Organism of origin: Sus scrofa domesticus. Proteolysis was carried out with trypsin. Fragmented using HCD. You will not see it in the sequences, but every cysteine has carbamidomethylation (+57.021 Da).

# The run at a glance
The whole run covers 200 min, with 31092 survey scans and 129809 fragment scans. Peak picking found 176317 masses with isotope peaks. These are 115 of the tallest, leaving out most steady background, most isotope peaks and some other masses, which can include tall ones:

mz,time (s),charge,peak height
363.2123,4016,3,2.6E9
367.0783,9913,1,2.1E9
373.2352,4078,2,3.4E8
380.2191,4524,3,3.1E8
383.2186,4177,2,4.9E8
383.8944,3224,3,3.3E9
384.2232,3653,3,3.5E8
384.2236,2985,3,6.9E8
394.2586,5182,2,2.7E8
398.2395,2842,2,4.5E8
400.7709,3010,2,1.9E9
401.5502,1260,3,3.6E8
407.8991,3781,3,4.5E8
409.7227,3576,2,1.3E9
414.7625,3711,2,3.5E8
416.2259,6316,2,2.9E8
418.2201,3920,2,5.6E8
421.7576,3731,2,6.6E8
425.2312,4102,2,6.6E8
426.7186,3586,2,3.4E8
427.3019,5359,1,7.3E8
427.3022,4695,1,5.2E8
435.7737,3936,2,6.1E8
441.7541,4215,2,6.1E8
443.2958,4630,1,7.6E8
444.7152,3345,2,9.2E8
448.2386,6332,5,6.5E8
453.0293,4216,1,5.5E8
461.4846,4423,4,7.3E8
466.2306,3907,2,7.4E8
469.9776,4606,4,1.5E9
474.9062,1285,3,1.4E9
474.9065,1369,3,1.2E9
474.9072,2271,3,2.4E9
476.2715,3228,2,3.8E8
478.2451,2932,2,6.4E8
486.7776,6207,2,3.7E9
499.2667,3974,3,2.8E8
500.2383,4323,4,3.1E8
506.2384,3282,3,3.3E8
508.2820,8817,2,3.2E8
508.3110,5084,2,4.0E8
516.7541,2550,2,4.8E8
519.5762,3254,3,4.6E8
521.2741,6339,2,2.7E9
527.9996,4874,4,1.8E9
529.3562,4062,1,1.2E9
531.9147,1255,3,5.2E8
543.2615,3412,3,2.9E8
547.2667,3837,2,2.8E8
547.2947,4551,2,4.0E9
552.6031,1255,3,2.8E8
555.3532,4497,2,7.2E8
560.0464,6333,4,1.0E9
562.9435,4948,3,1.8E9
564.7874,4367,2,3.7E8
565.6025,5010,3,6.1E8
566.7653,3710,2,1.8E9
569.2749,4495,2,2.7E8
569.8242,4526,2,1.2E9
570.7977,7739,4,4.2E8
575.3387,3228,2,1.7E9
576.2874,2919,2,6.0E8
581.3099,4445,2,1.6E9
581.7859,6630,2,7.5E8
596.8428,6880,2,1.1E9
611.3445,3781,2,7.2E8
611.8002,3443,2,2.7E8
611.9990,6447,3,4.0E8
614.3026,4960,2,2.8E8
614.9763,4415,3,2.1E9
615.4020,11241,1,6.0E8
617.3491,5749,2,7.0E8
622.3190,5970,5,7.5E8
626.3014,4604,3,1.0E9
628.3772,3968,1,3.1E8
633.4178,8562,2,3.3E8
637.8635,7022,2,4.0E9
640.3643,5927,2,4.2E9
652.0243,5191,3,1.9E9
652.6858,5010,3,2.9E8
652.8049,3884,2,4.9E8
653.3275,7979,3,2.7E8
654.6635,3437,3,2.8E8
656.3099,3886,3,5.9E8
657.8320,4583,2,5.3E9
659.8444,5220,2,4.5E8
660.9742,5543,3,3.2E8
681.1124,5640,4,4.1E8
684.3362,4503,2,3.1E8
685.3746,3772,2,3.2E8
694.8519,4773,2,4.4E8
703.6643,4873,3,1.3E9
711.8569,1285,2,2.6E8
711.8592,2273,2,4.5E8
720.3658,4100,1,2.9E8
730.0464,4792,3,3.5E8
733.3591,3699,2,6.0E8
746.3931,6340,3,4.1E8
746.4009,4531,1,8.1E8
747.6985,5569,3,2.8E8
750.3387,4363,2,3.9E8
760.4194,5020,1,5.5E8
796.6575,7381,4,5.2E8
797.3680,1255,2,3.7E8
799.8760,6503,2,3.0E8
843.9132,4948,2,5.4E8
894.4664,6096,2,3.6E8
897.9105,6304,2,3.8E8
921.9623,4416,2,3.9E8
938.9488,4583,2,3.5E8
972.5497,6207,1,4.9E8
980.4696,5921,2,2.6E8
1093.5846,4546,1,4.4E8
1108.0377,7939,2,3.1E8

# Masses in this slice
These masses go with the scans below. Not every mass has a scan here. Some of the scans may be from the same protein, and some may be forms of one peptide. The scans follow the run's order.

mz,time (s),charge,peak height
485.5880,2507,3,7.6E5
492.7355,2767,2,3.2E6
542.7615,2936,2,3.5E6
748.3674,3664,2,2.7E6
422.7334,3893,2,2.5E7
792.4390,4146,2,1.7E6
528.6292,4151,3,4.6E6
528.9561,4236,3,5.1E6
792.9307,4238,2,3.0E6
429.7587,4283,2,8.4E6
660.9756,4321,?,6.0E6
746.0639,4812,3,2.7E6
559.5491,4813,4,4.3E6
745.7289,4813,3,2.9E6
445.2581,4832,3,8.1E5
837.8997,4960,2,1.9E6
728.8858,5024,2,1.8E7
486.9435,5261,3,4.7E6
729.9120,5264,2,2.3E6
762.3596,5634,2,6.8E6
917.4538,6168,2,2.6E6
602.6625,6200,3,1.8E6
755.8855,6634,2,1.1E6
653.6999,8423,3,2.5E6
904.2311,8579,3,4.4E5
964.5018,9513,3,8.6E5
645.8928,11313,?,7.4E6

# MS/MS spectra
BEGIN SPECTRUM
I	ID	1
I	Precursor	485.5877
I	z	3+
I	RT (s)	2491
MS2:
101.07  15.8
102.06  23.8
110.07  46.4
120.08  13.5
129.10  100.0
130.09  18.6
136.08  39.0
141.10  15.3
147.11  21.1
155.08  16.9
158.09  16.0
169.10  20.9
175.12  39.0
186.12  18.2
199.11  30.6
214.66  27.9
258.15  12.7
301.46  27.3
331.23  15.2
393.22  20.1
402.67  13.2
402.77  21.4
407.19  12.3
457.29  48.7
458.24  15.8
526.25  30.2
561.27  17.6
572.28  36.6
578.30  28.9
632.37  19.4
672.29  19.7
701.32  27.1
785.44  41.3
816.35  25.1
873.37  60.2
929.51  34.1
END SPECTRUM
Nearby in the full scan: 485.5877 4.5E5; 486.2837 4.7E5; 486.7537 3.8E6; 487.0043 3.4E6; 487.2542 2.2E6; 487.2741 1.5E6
Identified fragments: {"y1 +K": 147.11, "y5": 632.37, "y8 +PAE": 929.51, "y10^2 +PE": 578.30, "b2 +TP": 199.11, "b5 +TPE": 526.25, "y1-H2O": 129.10, "y1-NH3": 130.09, "y4-H2O^2": 258.15, "immonium E": 102.06}
Leading candidate: TPTPEPAEVETRK
Est. probability: 0.90

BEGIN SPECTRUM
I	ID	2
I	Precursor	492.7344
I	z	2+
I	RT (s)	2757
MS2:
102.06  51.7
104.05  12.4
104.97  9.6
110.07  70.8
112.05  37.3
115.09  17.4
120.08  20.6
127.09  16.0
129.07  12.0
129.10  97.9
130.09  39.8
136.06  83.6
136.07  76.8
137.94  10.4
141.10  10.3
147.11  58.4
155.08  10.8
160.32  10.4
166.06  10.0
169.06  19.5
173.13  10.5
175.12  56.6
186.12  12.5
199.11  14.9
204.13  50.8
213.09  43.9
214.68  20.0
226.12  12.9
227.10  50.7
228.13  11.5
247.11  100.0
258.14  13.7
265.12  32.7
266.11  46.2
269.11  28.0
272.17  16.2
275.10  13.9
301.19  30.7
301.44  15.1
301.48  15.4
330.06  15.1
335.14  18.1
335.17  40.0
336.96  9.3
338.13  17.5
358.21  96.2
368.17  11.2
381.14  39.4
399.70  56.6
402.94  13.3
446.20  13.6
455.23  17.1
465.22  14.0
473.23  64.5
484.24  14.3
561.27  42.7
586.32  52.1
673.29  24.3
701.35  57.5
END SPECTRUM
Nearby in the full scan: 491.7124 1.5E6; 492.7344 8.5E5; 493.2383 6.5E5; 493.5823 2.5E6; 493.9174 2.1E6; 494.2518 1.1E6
Identified fragments: {"y1 +K": 147.11, "y2 +G": 204.13, "y3 +P": 301.19, "y4 +G": 358.21, "y5 +D": 473.23, "y6 +L": 586.32, "y7 +D": 701.35, "y8^2 +P": 399.70, "y1-H2O": 129.10, "y1-NH3": 130.09, "y2-H2O": 186.12, "y5-H2O": 455.23, "b2-H2O": 169.06, "b3-H2O": 266.11, "b4-H2O": 381.14, "a1": 102.06}
Leading candidate: EGPDLDGPGK
Est. probability: 0.99

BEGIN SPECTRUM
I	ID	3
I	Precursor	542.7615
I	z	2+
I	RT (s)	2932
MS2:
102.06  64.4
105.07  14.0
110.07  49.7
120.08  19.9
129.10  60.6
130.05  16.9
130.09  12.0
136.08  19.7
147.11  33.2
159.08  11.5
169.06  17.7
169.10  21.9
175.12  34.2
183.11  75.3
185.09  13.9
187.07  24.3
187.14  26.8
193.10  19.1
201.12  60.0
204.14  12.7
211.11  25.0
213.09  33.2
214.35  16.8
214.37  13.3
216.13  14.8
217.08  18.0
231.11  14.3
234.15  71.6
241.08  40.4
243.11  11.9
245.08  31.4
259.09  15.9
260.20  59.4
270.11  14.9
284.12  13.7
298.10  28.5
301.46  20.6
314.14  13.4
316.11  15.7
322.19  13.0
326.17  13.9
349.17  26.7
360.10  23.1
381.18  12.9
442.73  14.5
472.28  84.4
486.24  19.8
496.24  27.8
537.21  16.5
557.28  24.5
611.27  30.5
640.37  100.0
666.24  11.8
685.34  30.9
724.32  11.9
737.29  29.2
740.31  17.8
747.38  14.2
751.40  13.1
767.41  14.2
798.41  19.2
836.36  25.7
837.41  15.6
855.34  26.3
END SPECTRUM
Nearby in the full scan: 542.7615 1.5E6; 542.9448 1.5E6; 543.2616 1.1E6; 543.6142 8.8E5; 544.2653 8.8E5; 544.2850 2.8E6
Identified fragments: {"y1 +K": 147.11, "y2 +L": 260.20, "y4 +PD": 472.28, "y6 +PA": 640.37, "b2 +EG": 187.07, "b3 +E": 316.11, "y1-H2O": 129.10, "y1-NH3": 130.09, "y7-H2O": 751.40, "b2-H2O": 169.06, "b3-H2O": 298.10, "a1": 102.06, "a2": 159.08, "internal APD": 284.12, "internal PDL": 326.17, "internal PAPD": 381.18}
Leading candidate: EGEEPAPDLK
Est. probability: 0.99
Probable second peptide in the scan: EVDEDFDSK, charge 2, m/z 542.23; its peaks: y2 234.15, y3 349.17, y4 496.24, y5 611.27, y6 740.31, y7 855.34

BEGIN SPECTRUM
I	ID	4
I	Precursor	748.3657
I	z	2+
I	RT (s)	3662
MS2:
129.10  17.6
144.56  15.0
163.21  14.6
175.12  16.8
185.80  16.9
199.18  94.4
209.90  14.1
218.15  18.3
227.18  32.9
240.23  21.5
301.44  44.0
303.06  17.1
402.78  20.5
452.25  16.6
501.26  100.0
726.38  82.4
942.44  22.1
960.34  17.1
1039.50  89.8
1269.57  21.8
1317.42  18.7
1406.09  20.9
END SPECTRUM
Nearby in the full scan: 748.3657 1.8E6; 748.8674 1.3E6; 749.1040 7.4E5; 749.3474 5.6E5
Identified fragments: {"y2 +AK": 218.15, "y5 +PGE": 501.26, "y7 +PQ": 726.38, "y9 +SE": 942.44, "y10 +P": 1039.50, "y12 +DD": 1269.57, "b2 +IL": 227.18, "y1-H2O": 129.10, "a2": 199.18}
Leading candidate: ILDDPSEPQPGEAK
Est. probability: 0.90

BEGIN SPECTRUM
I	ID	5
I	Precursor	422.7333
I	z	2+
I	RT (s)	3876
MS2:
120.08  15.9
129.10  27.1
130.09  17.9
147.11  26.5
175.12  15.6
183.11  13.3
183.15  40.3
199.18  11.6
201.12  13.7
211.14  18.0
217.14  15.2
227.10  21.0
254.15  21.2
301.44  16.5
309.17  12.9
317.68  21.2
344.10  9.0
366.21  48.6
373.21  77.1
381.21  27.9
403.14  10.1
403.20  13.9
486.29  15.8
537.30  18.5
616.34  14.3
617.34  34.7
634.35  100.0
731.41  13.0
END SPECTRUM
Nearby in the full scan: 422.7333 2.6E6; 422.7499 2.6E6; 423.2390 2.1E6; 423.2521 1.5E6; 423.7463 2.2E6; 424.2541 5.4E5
Identified fragments: {"y1 +K": 147.11, "y3 +PE": 373.21, "y5^2 +ML": 309.17, "y1-H2O": 129.10, "y1-NH3": 130.09}
Leading candidate: GGIMLPEK
Est. probability: 0.80

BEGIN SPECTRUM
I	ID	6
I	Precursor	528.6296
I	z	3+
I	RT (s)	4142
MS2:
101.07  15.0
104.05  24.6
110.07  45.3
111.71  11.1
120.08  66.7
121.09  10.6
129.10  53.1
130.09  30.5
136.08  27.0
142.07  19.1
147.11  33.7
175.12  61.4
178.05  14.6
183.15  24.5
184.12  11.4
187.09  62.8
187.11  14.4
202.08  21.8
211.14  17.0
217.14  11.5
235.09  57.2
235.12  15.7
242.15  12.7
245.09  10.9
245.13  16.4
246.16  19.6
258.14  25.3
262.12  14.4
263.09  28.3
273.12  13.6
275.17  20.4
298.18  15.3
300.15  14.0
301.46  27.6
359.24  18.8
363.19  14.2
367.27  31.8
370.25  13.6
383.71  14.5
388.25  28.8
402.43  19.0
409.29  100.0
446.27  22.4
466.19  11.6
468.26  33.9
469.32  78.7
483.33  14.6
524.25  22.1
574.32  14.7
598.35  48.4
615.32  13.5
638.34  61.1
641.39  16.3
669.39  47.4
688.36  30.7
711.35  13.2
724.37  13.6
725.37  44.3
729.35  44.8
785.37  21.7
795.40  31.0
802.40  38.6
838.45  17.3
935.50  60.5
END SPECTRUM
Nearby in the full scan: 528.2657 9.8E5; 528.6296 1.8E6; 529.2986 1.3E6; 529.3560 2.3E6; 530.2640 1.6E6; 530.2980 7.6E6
Identified fragments: {"y1 +K": 147.11, "y2 +Q": 275.17, "y3 +L": 388.25, "y5 +GE": 574.32, "y6 +N": 688.36, "y7 +N": 802.40, "b4": 370.25, "b5 +I": 483.33, "b6 +D": 598.35, "b7 +A": 669.39, "y1-H2O": 129.10, "y1-NH3": 130.09, "y2-NH3": 258.14, "y7-NH3": 785.37, "b2-NH3": 211.14, "internal VAA": 242.15, "internal AID": 300.15, "immonium Q": 101.07}
Leading candidate: KVAAIDALNNGELQK
Est. probability: 0.99

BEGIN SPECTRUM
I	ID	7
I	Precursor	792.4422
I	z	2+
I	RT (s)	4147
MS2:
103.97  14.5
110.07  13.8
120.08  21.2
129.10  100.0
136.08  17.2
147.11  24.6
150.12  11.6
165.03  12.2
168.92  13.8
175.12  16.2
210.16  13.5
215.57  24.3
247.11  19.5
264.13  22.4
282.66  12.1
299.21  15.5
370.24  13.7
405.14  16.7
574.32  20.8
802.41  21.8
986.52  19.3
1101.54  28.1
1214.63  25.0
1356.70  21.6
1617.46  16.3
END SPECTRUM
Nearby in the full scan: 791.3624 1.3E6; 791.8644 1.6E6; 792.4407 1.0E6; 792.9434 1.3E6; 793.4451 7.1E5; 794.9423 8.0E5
The same neutral mass as scan 6, at another charge and at about the same time. Recurring here: that scan's b4, y1, y5 and y7.
Identified fragments: {"y1 +K": 147.11, "y5": 574.32, "y7 +NN": 802.41, "y9 +AL": 986.52, "y10 +D": 1101.54, "y11 +I": 1214.63, "y13 +AA": 1356.70, "b3 +KVA": 299.21, "b4 +A": 370.24, "y1-H2O": 129.10, "b2-H2O": 210.16}
Leading candidate: KVAAIDALNNGELQK
Est. probability: 0.99

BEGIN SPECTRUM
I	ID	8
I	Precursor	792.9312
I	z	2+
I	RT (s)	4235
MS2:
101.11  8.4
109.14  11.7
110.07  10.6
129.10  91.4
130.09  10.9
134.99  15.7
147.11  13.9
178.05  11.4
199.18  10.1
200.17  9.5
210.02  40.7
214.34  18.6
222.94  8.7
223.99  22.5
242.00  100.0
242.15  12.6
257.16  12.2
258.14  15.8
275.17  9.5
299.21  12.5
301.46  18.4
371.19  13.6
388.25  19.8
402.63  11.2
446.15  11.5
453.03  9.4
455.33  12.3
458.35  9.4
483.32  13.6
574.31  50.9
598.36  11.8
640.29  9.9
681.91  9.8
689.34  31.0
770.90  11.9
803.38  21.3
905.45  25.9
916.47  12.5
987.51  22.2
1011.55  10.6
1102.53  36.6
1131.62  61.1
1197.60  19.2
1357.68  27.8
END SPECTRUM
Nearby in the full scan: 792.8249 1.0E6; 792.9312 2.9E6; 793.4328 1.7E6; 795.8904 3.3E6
Compared with scan 7, this peptide measures about 0.98 Da heavier. Shared peaks include scan 7's b3, y1 and y5. Shifted by that mass: scan 7's y7 to 803.38, y9 to 987.51, y10 to 1102.53, y13 to 1357.68.
Identified fragments: {"y1 +K": 147.11, "y2 +Q": 275.17, "y3 +L": 388.25, "y5 +GE": 574.31, "y6 +N[+0.9840]": 689.34, "y7 +N": 803.38, "y8 +L": 916.47, "y9 +A": 987.51, "y10 +D": 1102.53, "y13 +AAI": 1357.68, "b3 +KVA": 299.21, "b5 +AI": 483.32, "b6 +D": 598.36, "b10": 1011.55, "b12 +GE": 1197.60, "y1-H2O": 129.10, "y1-NH3": 130.09, "y2-H2O": 257.16, "y2-NH3": 258.14, "a1": 101.11, "a2": 200.17, "a5": 455.33, "internal VAA": 242.15}
Leading candidate: KVAAIDALNN[+0.9840]GELQK
Est. probability: 0.99

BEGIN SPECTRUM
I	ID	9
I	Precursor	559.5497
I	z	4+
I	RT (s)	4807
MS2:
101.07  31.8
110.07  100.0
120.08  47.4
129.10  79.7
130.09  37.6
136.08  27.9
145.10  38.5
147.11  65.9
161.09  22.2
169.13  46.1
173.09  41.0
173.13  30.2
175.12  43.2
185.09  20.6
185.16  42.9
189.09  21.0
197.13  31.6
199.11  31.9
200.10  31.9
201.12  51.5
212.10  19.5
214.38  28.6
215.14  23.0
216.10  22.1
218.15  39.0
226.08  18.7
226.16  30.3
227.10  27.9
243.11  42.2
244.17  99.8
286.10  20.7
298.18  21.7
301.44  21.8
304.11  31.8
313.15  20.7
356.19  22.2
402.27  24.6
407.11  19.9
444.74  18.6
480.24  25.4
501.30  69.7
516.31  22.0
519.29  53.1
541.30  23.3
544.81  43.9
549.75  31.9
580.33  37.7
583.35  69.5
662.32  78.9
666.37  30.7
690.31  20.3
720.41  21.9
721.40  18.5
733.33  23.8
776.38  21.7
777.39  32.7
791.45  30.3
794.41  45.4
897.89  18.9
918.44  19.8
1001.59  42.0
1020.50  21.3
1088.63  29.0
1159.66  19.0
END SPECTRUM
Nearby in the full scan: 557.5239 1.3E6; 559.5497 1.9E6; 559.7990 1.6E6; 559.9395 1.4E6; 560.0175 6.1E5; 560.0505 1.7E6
Identified fragments: {"y1 +K": 147.11, "y2 +P": 244.17, "y5 +PNK": 583.35, "y6 +H": 720.41, "y7 +A": 791.45, "y9 +PL": 1001.59, "y9^2": 501.30, "y10 +S": 1088.63, "y10^2": 544.81, "y11 +A": 1159.66, "y11^2": 580.33, "y13^2 +TA": 666.37, "b2 +TS": 189.09, "b3 +D": 304.11, "y1-H2O": 129.10, "y1-NH3": 130.09, "y2-H2O": 226.16, "b3-H2O": 286.10, "b7-H2O": 690.31, "a2": 161.09, "internal PVT": 298.18, "immonium H": 110.07, "immonium F": 120.08}
Leading candidate: TSDIFGSPVTAASPLAHPNKPK
Est. probability: 0.99

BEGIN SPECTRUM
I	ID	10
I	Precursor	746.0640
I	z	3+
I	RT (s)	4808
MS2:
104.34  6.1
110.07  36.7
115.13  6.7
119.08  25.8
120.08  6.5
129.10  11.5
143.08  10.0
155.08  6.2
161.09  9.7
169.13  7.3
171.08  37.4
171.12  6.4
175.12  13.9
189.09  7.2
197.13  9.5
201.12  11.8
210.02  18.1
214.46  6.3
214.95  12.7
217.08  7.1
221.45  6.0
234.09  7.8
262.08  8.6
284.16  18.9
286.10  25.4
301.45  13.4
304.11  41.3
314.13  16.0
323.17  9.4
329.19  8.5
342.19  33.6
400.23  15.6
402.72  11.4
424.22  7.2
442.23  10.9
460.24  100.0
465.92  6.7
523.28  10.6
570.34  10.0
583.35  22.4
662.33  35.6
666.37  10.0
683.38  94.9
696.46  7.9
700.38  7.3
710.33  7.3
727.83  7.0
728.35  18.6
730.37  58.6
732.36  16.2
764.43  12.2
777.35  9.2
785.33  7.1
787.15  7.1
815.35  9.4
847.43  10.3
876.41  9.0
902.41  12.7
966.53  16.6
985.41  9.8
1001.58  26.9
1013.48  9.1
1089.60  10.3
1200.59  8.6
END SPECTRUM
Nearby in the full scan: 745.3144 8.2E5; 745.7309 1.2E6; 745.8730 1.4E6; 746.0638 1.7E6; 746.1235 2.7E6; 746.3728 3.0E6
Identified fragments: {"y5": 583.35, "y9": 1001.58, "y13^2": 666.37, "y15^2 +PV": 764.43, "y19^2": 966.53, "b2 +TS": 189.09, "b3 +D": 304.11, "y1-H2O": 129.10, "b2-H2O": 171.08, "b3-H2O": 286.10, "a2": 161.09, "internal SPV": 284.16, "immonium H": 110.07, "immonium F": 120.08}
Leading candidate: TSDIFGSPVTAASPLAHPNKPK picked at isotope +1
Est. probability: 0.75

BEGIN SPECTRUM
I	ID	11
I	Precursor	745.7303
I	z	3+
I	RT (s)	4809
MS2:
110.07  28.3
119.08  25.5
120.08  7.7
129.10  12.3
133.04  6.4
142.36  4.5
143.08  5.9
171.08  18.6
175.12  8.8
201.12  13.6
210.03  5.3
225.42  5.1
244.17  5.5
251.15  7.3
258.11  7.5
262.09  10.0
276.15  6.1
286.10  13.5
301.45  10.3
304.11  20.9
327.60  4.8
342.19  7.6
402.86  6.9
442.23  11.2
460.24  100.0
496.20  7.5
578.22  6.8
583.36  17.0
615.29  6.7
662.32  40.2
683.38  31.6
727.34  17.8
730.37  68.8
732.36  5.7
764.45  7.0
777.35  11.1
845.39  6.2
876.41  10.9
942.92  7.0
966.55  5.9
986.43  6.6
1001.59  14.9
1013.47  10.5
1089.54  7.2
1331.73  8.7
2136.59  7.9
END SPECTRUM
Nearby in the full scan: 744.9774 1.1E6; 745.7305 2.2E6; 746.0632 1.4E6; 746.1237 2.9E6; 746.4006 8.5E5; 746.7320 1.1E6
Same neutral mass as scan 9, at another charge and at about the same time. The peaks in common include that scan's b3, y2, y5 and y9.
Identified fragments: {"y2 +PK": 244.17, "y5 +PNK": 583.36, "y9": 1001.59, "y13": 1331.73, "y15^2 +PV": 764.45, "y19^2": 966.55, "b3 +TSD": 304.11, "y1-H2O": 129.10, "b2-H2O": 171.08, "b3-H2O": 286.10, "immonium H": 110.07, "immonium F": 120.08}
Leading candidate: TSDIFGSPVTAASPLAHPNKPK
Est. probability: 0.90

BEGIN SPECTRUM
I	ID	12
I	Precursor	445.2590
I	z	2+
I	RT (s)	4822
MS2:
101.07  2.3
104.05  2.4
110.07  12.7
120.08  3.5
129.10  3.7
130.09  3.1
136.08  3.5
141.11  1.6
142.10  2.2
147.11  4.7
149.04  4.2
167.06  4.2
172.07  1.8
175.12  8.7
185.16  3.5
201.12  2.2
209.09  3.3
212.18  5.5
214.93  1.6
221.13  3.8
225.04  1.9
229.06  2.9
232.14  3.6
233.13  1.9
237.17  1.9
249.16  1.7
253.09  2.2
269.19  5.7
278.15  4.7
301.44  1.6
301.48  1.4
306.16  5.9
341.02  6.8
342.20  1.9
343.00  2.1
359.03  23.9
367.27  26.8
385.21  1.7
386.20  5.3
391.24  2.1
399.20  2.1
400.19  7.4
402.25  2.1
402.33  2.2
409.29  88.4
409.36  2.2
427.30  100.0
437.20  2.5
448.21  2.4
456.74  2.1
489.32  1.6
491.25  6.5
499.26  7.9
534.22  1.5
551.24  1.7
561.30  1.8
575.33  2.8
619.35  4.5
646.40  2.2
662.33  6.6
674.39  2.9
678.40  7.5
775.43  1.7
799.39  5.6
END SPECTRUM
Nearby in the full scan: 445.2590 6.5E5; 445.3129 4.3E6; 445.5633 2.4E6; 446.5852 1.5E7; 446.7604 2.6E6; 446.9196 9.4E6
Identified fragments: {"y1 +K": 147.11, "y5": 619.35, "b4": 386.20, "y1-H2O": 129.10, "y1-NH3": 130.09, "immonium Q": 101.07}
Leading candidate: KAADQKTK
Est. probability: 0.25
Probable second peptide in the scan: NRLDYHISVQNMMR, charge 4, m/z 444.97; its peaks: y1 175.12, y2 306.16, y3 437.20, b4 499.26, b5 662.33, b6 799.39

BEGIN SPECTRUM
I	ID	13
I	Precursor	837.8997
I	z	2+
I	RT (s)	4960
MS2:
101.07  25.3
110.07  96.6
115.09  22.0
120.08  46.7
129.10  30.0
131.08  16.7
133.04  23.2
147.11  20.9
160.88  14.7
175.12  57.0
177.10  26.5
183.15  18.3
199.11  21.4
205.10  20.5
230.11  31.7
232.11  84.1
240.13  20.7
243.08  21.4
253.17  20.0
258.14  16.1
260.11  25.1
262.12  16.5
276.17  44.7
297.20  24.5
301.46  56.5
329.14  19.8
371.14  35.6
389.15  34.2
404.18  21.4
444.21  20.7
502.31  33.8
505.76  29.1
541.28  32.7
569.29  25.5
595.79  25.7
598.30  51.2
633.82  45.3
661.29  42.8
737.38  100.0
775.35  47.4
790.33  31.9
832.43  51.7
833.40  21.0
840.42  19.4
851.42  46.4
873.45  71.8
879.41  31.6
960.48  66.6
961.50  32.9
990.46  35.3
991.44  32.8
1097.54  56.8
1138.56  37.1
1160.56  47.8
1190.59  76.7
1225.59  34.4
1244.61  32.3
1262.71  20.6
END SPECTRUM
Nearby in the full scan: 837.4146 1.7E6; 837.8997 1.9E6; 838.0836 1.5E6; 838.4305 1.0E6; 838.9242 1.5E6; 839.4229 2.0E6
Identified fragments: {"y1 +K": 147.11, "y5": 569.29, "y7 +PA": 737.38, "y8 +N": 851.42, "y11 +SSL": 1138.56, "y12 +S": 1225.59, "b2 +GF": 205.10, "b3 +G": 262.12, "y1-H2O": 129.10, "y8-H2O": 833.40, "a2": 177.10, "immonium F": 120.08}
Leading candidate: GFGTSSSSLNPATSSFK
Est. probability: 0.99

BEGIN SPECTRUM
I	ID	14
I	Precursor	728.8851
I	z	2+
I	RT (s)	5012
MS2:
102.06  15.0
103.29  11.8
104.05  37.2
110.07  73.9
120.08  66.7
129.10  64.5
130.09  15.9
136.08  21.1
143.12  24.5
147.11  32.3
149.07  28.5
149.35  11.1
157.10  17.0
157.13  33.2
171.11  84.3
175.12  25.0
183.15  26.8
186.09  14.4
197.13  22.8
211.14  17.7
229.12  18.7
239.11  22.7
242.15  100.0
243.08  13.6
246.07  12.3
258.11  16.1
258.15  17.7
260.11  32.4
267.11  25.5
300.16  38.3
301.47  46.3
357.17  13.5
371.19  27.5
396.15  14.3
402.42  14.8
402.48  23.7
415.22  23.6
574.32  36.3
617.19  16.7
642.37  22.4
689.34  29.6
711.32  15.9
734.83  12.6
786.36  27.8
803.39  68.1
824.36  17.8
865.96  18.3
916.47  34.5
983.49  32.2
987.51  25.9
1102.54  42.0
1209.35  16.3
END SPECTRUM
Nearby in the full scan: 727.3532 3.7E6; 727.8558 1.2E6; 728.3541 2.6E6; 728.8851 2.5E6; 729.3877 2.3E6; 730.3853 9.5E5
Against scan 8, the neutral mass is about 128.09 Da lighter. Shared peaks include that scan's y1, y5, y6, y7, y8, y9 and y10. Moved by the same mass: scan 8's b3 to 171.11 (b2 here).
Identified fragments: {"y1 +K": 147.11, "y5": 574.32, "y6 +N[+0.9840]": 689.34, "y7 +N": 803.39, "y8 +L": 916.47, "y9 +A": 987.51, "y10 +D": 1102.54, "b2 +VA": 171.11, "b3 +A": 242.15, "y1-H2O": 129.10, "y1-NH3": 130.09, "y2-NH3": 258.15, "y7-NH3": 786.36, "a2": 143.12, "internal AID": 300.16, "internal ELQ": 371.19, "immonium E": 102.06}
Leading candidate: VAAIDALNN[+0.9840]GELQK
Est. probability: 0.98

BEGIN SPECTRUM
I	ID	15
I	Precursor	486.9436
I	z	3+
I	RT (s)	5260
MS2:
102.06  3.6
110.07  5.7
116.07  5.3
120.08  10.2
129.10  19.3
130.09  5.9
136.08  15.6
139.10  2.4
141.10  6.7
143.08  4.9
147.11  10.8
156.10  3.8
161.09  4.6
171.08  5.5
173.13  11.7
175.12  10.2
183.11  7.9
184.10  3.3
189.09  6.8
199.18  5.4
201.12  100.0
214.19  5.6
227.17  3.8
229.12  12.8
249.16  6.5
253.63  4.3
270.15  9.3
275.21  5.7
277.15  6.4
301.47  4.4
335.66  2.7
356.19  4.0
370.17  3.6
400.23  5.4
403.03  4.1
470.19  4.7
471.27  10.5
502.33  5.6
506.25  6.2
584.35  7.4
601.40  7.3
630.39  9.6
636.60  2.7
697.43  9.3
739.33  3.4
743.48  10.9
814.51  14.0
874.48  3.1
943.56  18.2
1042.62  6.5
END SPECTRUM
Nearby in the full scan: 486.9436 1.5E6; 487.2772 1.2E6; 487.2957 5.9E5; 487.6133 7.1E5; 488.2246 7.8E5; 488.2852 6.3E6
Identified fragments: {"y1 +K": 147.11, "y2 +K": 275.21, "y4 +NL": 502.33, "y5 +Q": 630.39, "y6 +L": 743.48, "y7 +A": 814.51, "y8 +E": 943.56, "y9 +V": 1042.62, "b2 +DL": 229.12, "y1-H2O": 129.10, "y1-NH3": 130.09, "a2": 201.12, "internal ST-CO": 161.09, "internal ST-H2O": 171.08, "internal ST": 189.09, "internal LQN": 356.19, "immonium E": 102.06}
Leading candidate: DLSTVEALQNLKK
Est. probability: 0.99

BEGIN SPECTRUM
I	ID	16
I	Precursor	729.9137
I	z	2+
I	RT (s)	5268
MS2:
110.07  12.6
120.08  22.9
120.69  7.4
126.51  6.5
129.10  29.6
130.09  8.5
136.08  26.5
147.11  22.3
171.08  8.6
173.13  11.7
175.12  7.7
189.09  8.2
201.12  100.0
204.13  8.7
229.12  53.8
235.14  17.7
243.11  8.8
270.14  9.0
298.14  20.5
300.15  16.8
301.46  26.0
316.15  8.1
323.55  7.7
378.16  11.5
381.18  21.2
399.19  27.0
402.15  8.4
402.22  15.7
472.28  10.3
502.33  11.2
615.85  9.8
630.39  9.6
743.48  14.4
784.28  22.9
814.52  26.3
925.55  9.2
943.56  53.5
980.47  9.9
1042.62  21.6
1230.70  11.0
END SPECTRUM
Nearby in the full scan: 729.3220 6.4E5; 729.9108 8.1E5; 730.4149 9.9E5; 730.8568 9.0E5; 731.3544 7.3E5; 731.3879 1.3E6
Same neutral mass as scan 15, in a different charge state and at about the same time. Shared peaks include scan 15's b2, y1, y4, y5, y6, y7, y8 and y9.
Identified fragments: {"y1 +K": 147.11, "y4 +NLK": 502.33, "y5 +Q": 630.39, "y6 +L": 743.48, "y7 +A": 814.52, "y8 +E": 943.56, "y8^2": 472.28, "y9 +V": 1042.62, "y11 +ST": 1230.70, "y11^2": 615.85, "b2 +DL": 229.12, "b3 +S": 316.15, "y1-H2O": 129.10, "y1-NH3": 130.09, "y8-H2O": 925.55, "b3-H2O": 298.14, "b4-H2O": 399.19, "a2": 201.12, "internal ST-H2O": 171.08, "internal ST": 189.09, "internal VEA": 300.15}
Leading candidate: DLSTVEALQNLKK
Est. probability: 0.99

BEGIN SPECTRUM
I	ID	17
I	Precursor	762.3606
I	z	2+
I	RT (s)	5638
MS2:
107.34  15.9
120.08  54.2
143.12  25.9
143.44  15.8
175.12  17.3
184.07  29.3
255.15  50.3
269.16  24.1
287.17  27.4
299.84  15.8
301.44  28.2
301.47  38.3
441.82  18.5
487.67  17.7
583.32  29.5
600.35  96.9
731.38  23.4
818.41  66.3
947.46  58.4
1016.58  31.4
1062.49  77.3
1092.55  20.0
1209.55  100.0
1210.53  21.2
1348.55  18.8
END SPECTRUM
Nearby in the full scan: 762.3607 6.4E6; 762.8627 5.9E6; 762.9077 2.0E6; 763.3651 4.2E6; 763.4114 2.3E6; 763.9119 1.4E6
Identified fragments: {"y1 +R": 175.12, "y5": 600.35, "y6 +M": 731.38, "y7 +S": 818.41, "y8 +E": 947.46, "y9 +D": 1062.49, "y10 +F": 1209.55, "y5-NH3": 583.32, "b3-H2O": 184.07, "immonium F": 120.08}
Leading candidate: GSGIFDESMPVQTR
Est. probability: 0.99

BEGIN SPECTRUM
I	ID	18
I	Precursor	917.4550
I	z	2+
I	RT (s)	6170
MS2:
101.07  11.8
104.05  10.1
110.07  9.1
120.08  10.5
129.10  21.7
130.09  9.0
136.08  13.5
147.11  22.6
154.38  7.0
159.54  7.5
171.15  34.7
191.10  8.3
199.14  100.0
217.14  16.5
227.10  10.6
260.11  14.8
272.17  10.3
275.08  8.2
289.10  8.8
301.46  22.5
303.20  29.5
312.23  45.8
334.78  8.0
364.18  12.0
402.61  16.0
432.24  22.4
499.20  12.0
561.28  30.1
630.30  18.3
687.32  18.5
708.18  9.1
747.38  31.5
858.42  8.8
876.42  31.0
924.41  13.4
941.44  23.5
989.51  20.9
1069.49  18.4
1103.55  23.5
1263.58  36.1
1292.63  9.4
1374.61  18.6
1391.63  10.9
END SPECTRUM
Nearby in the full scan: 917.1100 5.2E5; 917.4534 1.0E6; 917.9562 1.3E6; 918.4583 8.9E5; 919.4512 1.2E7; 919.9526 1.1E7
Identified fragments: {"y1 +K": 147.11, "y3 +GV": 303.20, "y4 +E": 432.24, "y5 +E": 561.28, "y7 +SV": 747.38, "y8 +E": 876.42, "y9 +I": 989.51, "y10 +N": 1103.55, "y11 +C": 1263.58, "y12 +Q": 1391.63, "b2 +VV": 199.14, "b3 +L": 312.23, "y1-H2O": 129.10, "y1-NH3": 130.09, "y8-H2O": 858.42, "y12-NH3": 1374.61, "y12-H2O^2": 687.32, "a2": 171.15, "internal MQ": 260.11, "internal CN": 275.08, "internal QC": 289.10, "immonium Q": 101.07, "immonium M": 104.05}
Leading candidate: VVLMQCNIESVEEGVK
Est. probability: 0.99

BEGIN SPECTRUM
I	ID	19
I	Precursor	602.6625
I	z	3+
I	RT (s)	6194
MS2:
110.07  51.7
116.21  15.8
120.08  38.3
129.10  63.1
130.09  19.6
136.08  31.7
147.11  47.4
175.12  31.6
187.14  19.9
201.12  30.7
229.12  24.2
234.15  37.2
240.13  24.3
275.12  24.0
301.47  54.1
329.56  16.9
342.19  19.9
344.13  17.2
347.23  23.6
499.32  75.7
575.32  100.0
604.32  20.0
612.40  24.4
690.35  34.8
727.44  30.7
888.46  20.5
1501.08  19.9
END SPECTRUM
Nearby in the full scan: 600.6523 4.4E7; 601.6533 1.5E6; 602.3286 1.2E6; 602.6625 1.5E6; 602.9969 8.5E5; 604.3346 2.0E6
Identified fragments: {"y1 +K": 147.11, "y2 +S": 234.15, "y3 +I": 347.23, "y5 +PM": 575.32, "y6 +D": 690.35, "b5": 499.32, "b6 +I": 612.40, "b7 +D": 727.44, "y1-H2O": 129.10, "y1-NH3": 130.09, "internal SL": 201.12, "internal ID": 229.12, "internal PMI": 342.19, "internal DPM": 344.13}
Leading candidate: KGSLLIDSSTIDPMISK picked at isotope +1
Est. probability: 0.99

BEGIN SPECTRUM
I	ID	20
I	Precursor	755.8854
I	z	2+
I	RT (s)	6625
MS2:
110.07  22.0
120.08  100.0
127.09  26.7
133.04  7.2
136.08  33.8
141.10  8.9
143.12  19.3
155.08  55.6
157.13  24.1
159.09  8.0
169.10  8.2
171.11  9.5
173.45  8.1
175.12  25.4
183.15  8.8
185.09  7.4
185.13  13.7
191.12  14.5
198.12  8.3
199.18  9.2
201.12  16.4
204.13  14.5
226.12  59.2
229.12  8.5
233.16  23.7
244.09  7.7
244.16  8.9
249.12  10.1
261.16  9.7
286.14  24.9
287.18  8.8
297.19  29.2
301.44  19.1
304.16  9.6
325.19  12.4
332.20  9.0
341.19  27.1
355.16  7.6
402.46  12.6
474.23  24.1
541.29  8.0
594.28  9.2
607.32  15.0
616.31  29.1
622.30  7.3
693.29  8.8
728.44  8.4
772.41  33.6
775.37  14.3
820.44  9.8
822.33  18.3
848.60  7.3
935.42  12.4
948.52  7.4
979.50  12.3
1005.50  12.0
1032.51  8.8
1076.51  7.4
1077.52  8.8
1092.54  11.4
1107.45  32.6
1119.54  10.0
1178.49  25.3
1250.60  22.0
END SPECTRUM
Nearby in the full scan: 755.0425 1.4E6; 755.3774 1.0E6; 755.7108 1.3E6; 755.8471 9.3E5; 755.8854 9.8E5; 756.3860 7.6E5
Identified fragments: {"y1 +R": 175.12, "y5": 607.32, "y7 +NV": 820.44, "y9 +GQ": 1005.50, "y10 +S": 1092.54, "y12 +GT": 1250.60, "b2 +FL": 261.16, "b11": 1076.51, "a2": 233.16, "internal GDI": 286.14, "immonium F": 120.08, "b11 iso1": 1077.52}
Leading candidate: FLGTSGQNVGDIFR
Est. probability: 0.99

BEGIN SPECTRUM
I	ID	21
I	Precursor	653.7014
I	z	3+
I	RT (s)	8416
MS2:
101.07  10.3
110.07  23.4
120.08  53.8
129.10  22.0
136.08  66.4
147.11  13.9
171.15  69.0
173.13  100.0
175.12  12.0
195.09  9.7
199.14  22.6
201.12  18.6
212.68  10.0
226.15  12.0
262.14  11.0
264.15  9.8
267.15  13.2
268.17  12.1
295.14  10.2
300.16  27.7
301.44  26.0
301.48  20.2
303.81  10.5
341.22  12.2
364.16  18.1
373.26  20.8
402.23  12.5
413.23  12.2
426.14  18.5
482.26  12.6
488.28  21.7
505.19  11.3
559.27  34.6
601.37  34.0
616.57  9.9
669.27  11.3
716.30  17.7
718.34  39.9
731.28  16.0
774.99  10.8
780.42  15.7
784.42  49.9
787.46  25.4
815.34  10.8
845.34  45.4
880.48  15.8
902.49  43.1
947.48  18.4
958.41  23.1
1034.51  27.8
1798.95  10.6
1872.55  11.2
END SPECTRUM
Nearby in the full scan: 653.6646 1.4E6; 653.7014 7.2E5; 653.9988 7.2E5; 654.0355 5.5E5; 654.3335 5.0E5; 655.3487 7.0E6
Identified fragments: {"y1 +K": 147.11, "y6": 718.34, "y8 +TK": 947.48, "y9 +S": 1034.51, "y14^2": 780.42, "y16^2 +SI": 880.48, "b2 +VV": 199.14, "y1-H2O": 129.10, "b3-H2O": 268.17, "a2": 171.15}
Leading candidate: VVSIIADLLSTKPDMVEK picked at isotope +1
Est. probability: 0.90

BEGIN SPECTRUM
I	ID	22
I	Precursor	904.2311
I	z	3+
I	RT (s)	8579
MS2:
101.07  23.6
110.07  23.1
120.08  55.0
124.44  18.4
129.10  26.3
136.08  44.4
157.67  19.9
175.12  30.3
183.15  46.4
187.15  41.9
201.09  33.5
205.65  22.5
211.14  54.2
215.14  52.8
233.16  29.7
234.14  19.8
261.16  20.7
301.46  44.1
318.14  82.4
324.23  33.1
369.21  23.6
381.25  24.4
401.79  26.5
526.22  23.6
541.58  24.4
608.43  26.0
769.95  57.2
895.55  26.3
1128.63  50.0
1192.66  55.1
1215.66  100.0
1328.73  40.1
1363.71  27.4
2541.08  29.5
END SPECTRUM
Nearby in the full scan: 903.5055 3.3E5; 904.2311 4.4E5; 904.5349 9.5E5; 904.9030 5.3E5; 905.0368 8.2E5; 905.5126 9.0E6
Identified fragments: no assignments
Leading candidate: no confident match

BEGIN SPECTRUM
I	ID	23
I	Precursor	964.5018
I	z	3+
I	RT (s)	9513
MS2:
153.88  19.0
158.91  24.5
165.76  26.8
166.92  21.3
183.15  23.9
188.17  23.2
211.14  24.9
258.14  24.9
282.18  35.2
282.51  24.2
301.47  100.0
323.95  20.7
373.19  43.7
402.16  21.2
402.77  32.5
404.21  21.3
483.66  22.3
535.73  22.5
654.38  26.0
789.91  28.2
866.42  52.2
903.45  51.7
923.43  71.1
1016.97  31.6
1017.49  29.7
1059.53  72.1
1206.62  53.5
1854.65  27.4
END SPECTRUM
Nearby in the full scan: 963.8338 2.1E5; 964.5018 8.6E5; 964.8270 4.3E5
Identified fragments: {"y3 +QEK": 404.21, "y8": 903.45, "y10 +GV": 1059.53, "y11 +F": 1206.62, "y14^2 +PFQ": 789.91, "y2-H2O": 258.14, "internal APL": 282.18, "internal PFQ": 373.19}
Leading candidate: FGLSSGLSNPAPLAPFQFGVSNLGQQEK picked at isotope +1
Est. probability: 0.55

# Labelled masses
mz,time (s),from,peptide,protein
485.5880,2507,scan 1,TPTPEPAEVETRK,Nuclear receptor-binding protein (A0A480VHP5)
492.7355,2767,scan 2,EGPDLDGPGK,HDGFRP2
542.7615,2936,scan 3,EGEEPAPDLK,Uncharacterized protein (A0A8D0N4G7)
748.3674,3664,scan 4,ILDDPSEPQPGEAK,CPT1A
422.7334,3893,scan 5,GGIMLPEK (uncertain),"HSPE1, if the peptide is right"
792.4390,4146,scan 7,KVAAIDALNNGELQK,ST13
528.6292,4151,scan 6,KVAAIDALNNGELQK,ST13
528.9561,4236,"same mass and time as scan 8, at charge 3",KVAAIDALNN[+0.9840]GELQK,ST13
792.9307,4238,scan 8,KVAAIDALNN[+0.9840]GELQK,ST13
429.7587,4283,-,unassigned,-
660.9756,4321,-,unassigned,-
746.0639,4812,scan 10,TSDIFGSPVTAASPLAHPNKPK picked at isotope +1 (uncertain),"Uncharacterized protein (A0A8D0N4G7), if the peptide is right"
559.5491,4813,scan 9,TSDIFGSPVTAASPLAHPNKPK,Uncharacterized protein (A0A8D0N4G7)
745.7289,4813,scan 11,TSDIFGSPVTAASPLAHPNKPK,Uncharacterized protein (A0A8D0N4G7)
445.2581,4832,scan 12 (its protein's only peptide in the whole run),KAADQKTK (only a guess),"Trinucleotide repeat-containing gene 6C protein (A0A8D0VGY8), if the peptide is right (rests on one peptide)"
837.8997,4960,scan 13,GFGTSSSSLNPATSSFK,NUP153
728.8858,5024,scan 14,VAAIDALNN[+0.9840]GELQK,ST13
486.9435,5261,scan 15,DLSTVEALQNLKK,ANP32E
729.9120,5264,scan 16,DLSTVEALQNLKK,ANP32E
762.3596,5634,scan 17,GSGIFDESMPVQTR,Uncharacterized protein (A0A8D0N4G7)
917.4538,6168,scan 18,VVLMQCNIESVEEGVK,Nuclear receptor-binding protein (A0A480VHP5)
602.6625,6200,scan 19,KGSLLIDSSTIDPMISK picked at isotope +1,HIBADH
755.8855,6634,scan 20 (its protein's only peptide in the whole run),FLGTSGQNVGDIFR,DNA polymerase delta subunit 2 (A0A287AST5) (rests on one peptide)
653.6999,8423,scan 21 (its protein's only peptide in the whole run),VVSIIADLLSTKPDMVEK picked at isotope +1,Unconventional myosin-Ic isoform X2 (A0A480T7A3) (rests on one peptide)
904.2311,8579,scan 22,unassigned,-
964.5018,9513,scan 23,FGLSSGLSNPAPLAPFQFGVSNLGQQEK picked at isotope +1 (uncertain),"NUP153, if the peptide is right"
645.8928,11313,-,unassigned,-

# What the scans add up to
- Scans 1 and 18: 2 peptides of Nuclear receptor-binding protein (A0A480VHP5). These scans cover residues 495-523 of its 599 residues.
- Scans 3, 9, 11 and 17: 3 peptides of Uncharacterized protein (A0A8D0N4G7). These scans cover residues 72-85, 95-116 and 123-132 of its 260 residues. Scan 10 may belong here too.
- Scans 6, 7, 8 and 14: 2 peptides of Suppression of tumorigenicity 13 (Colon carcinoma) (Hsp70 interacting protein) (ST13, A0A0B8RVG5). These scans cover residues 118-132 of its 369 residues.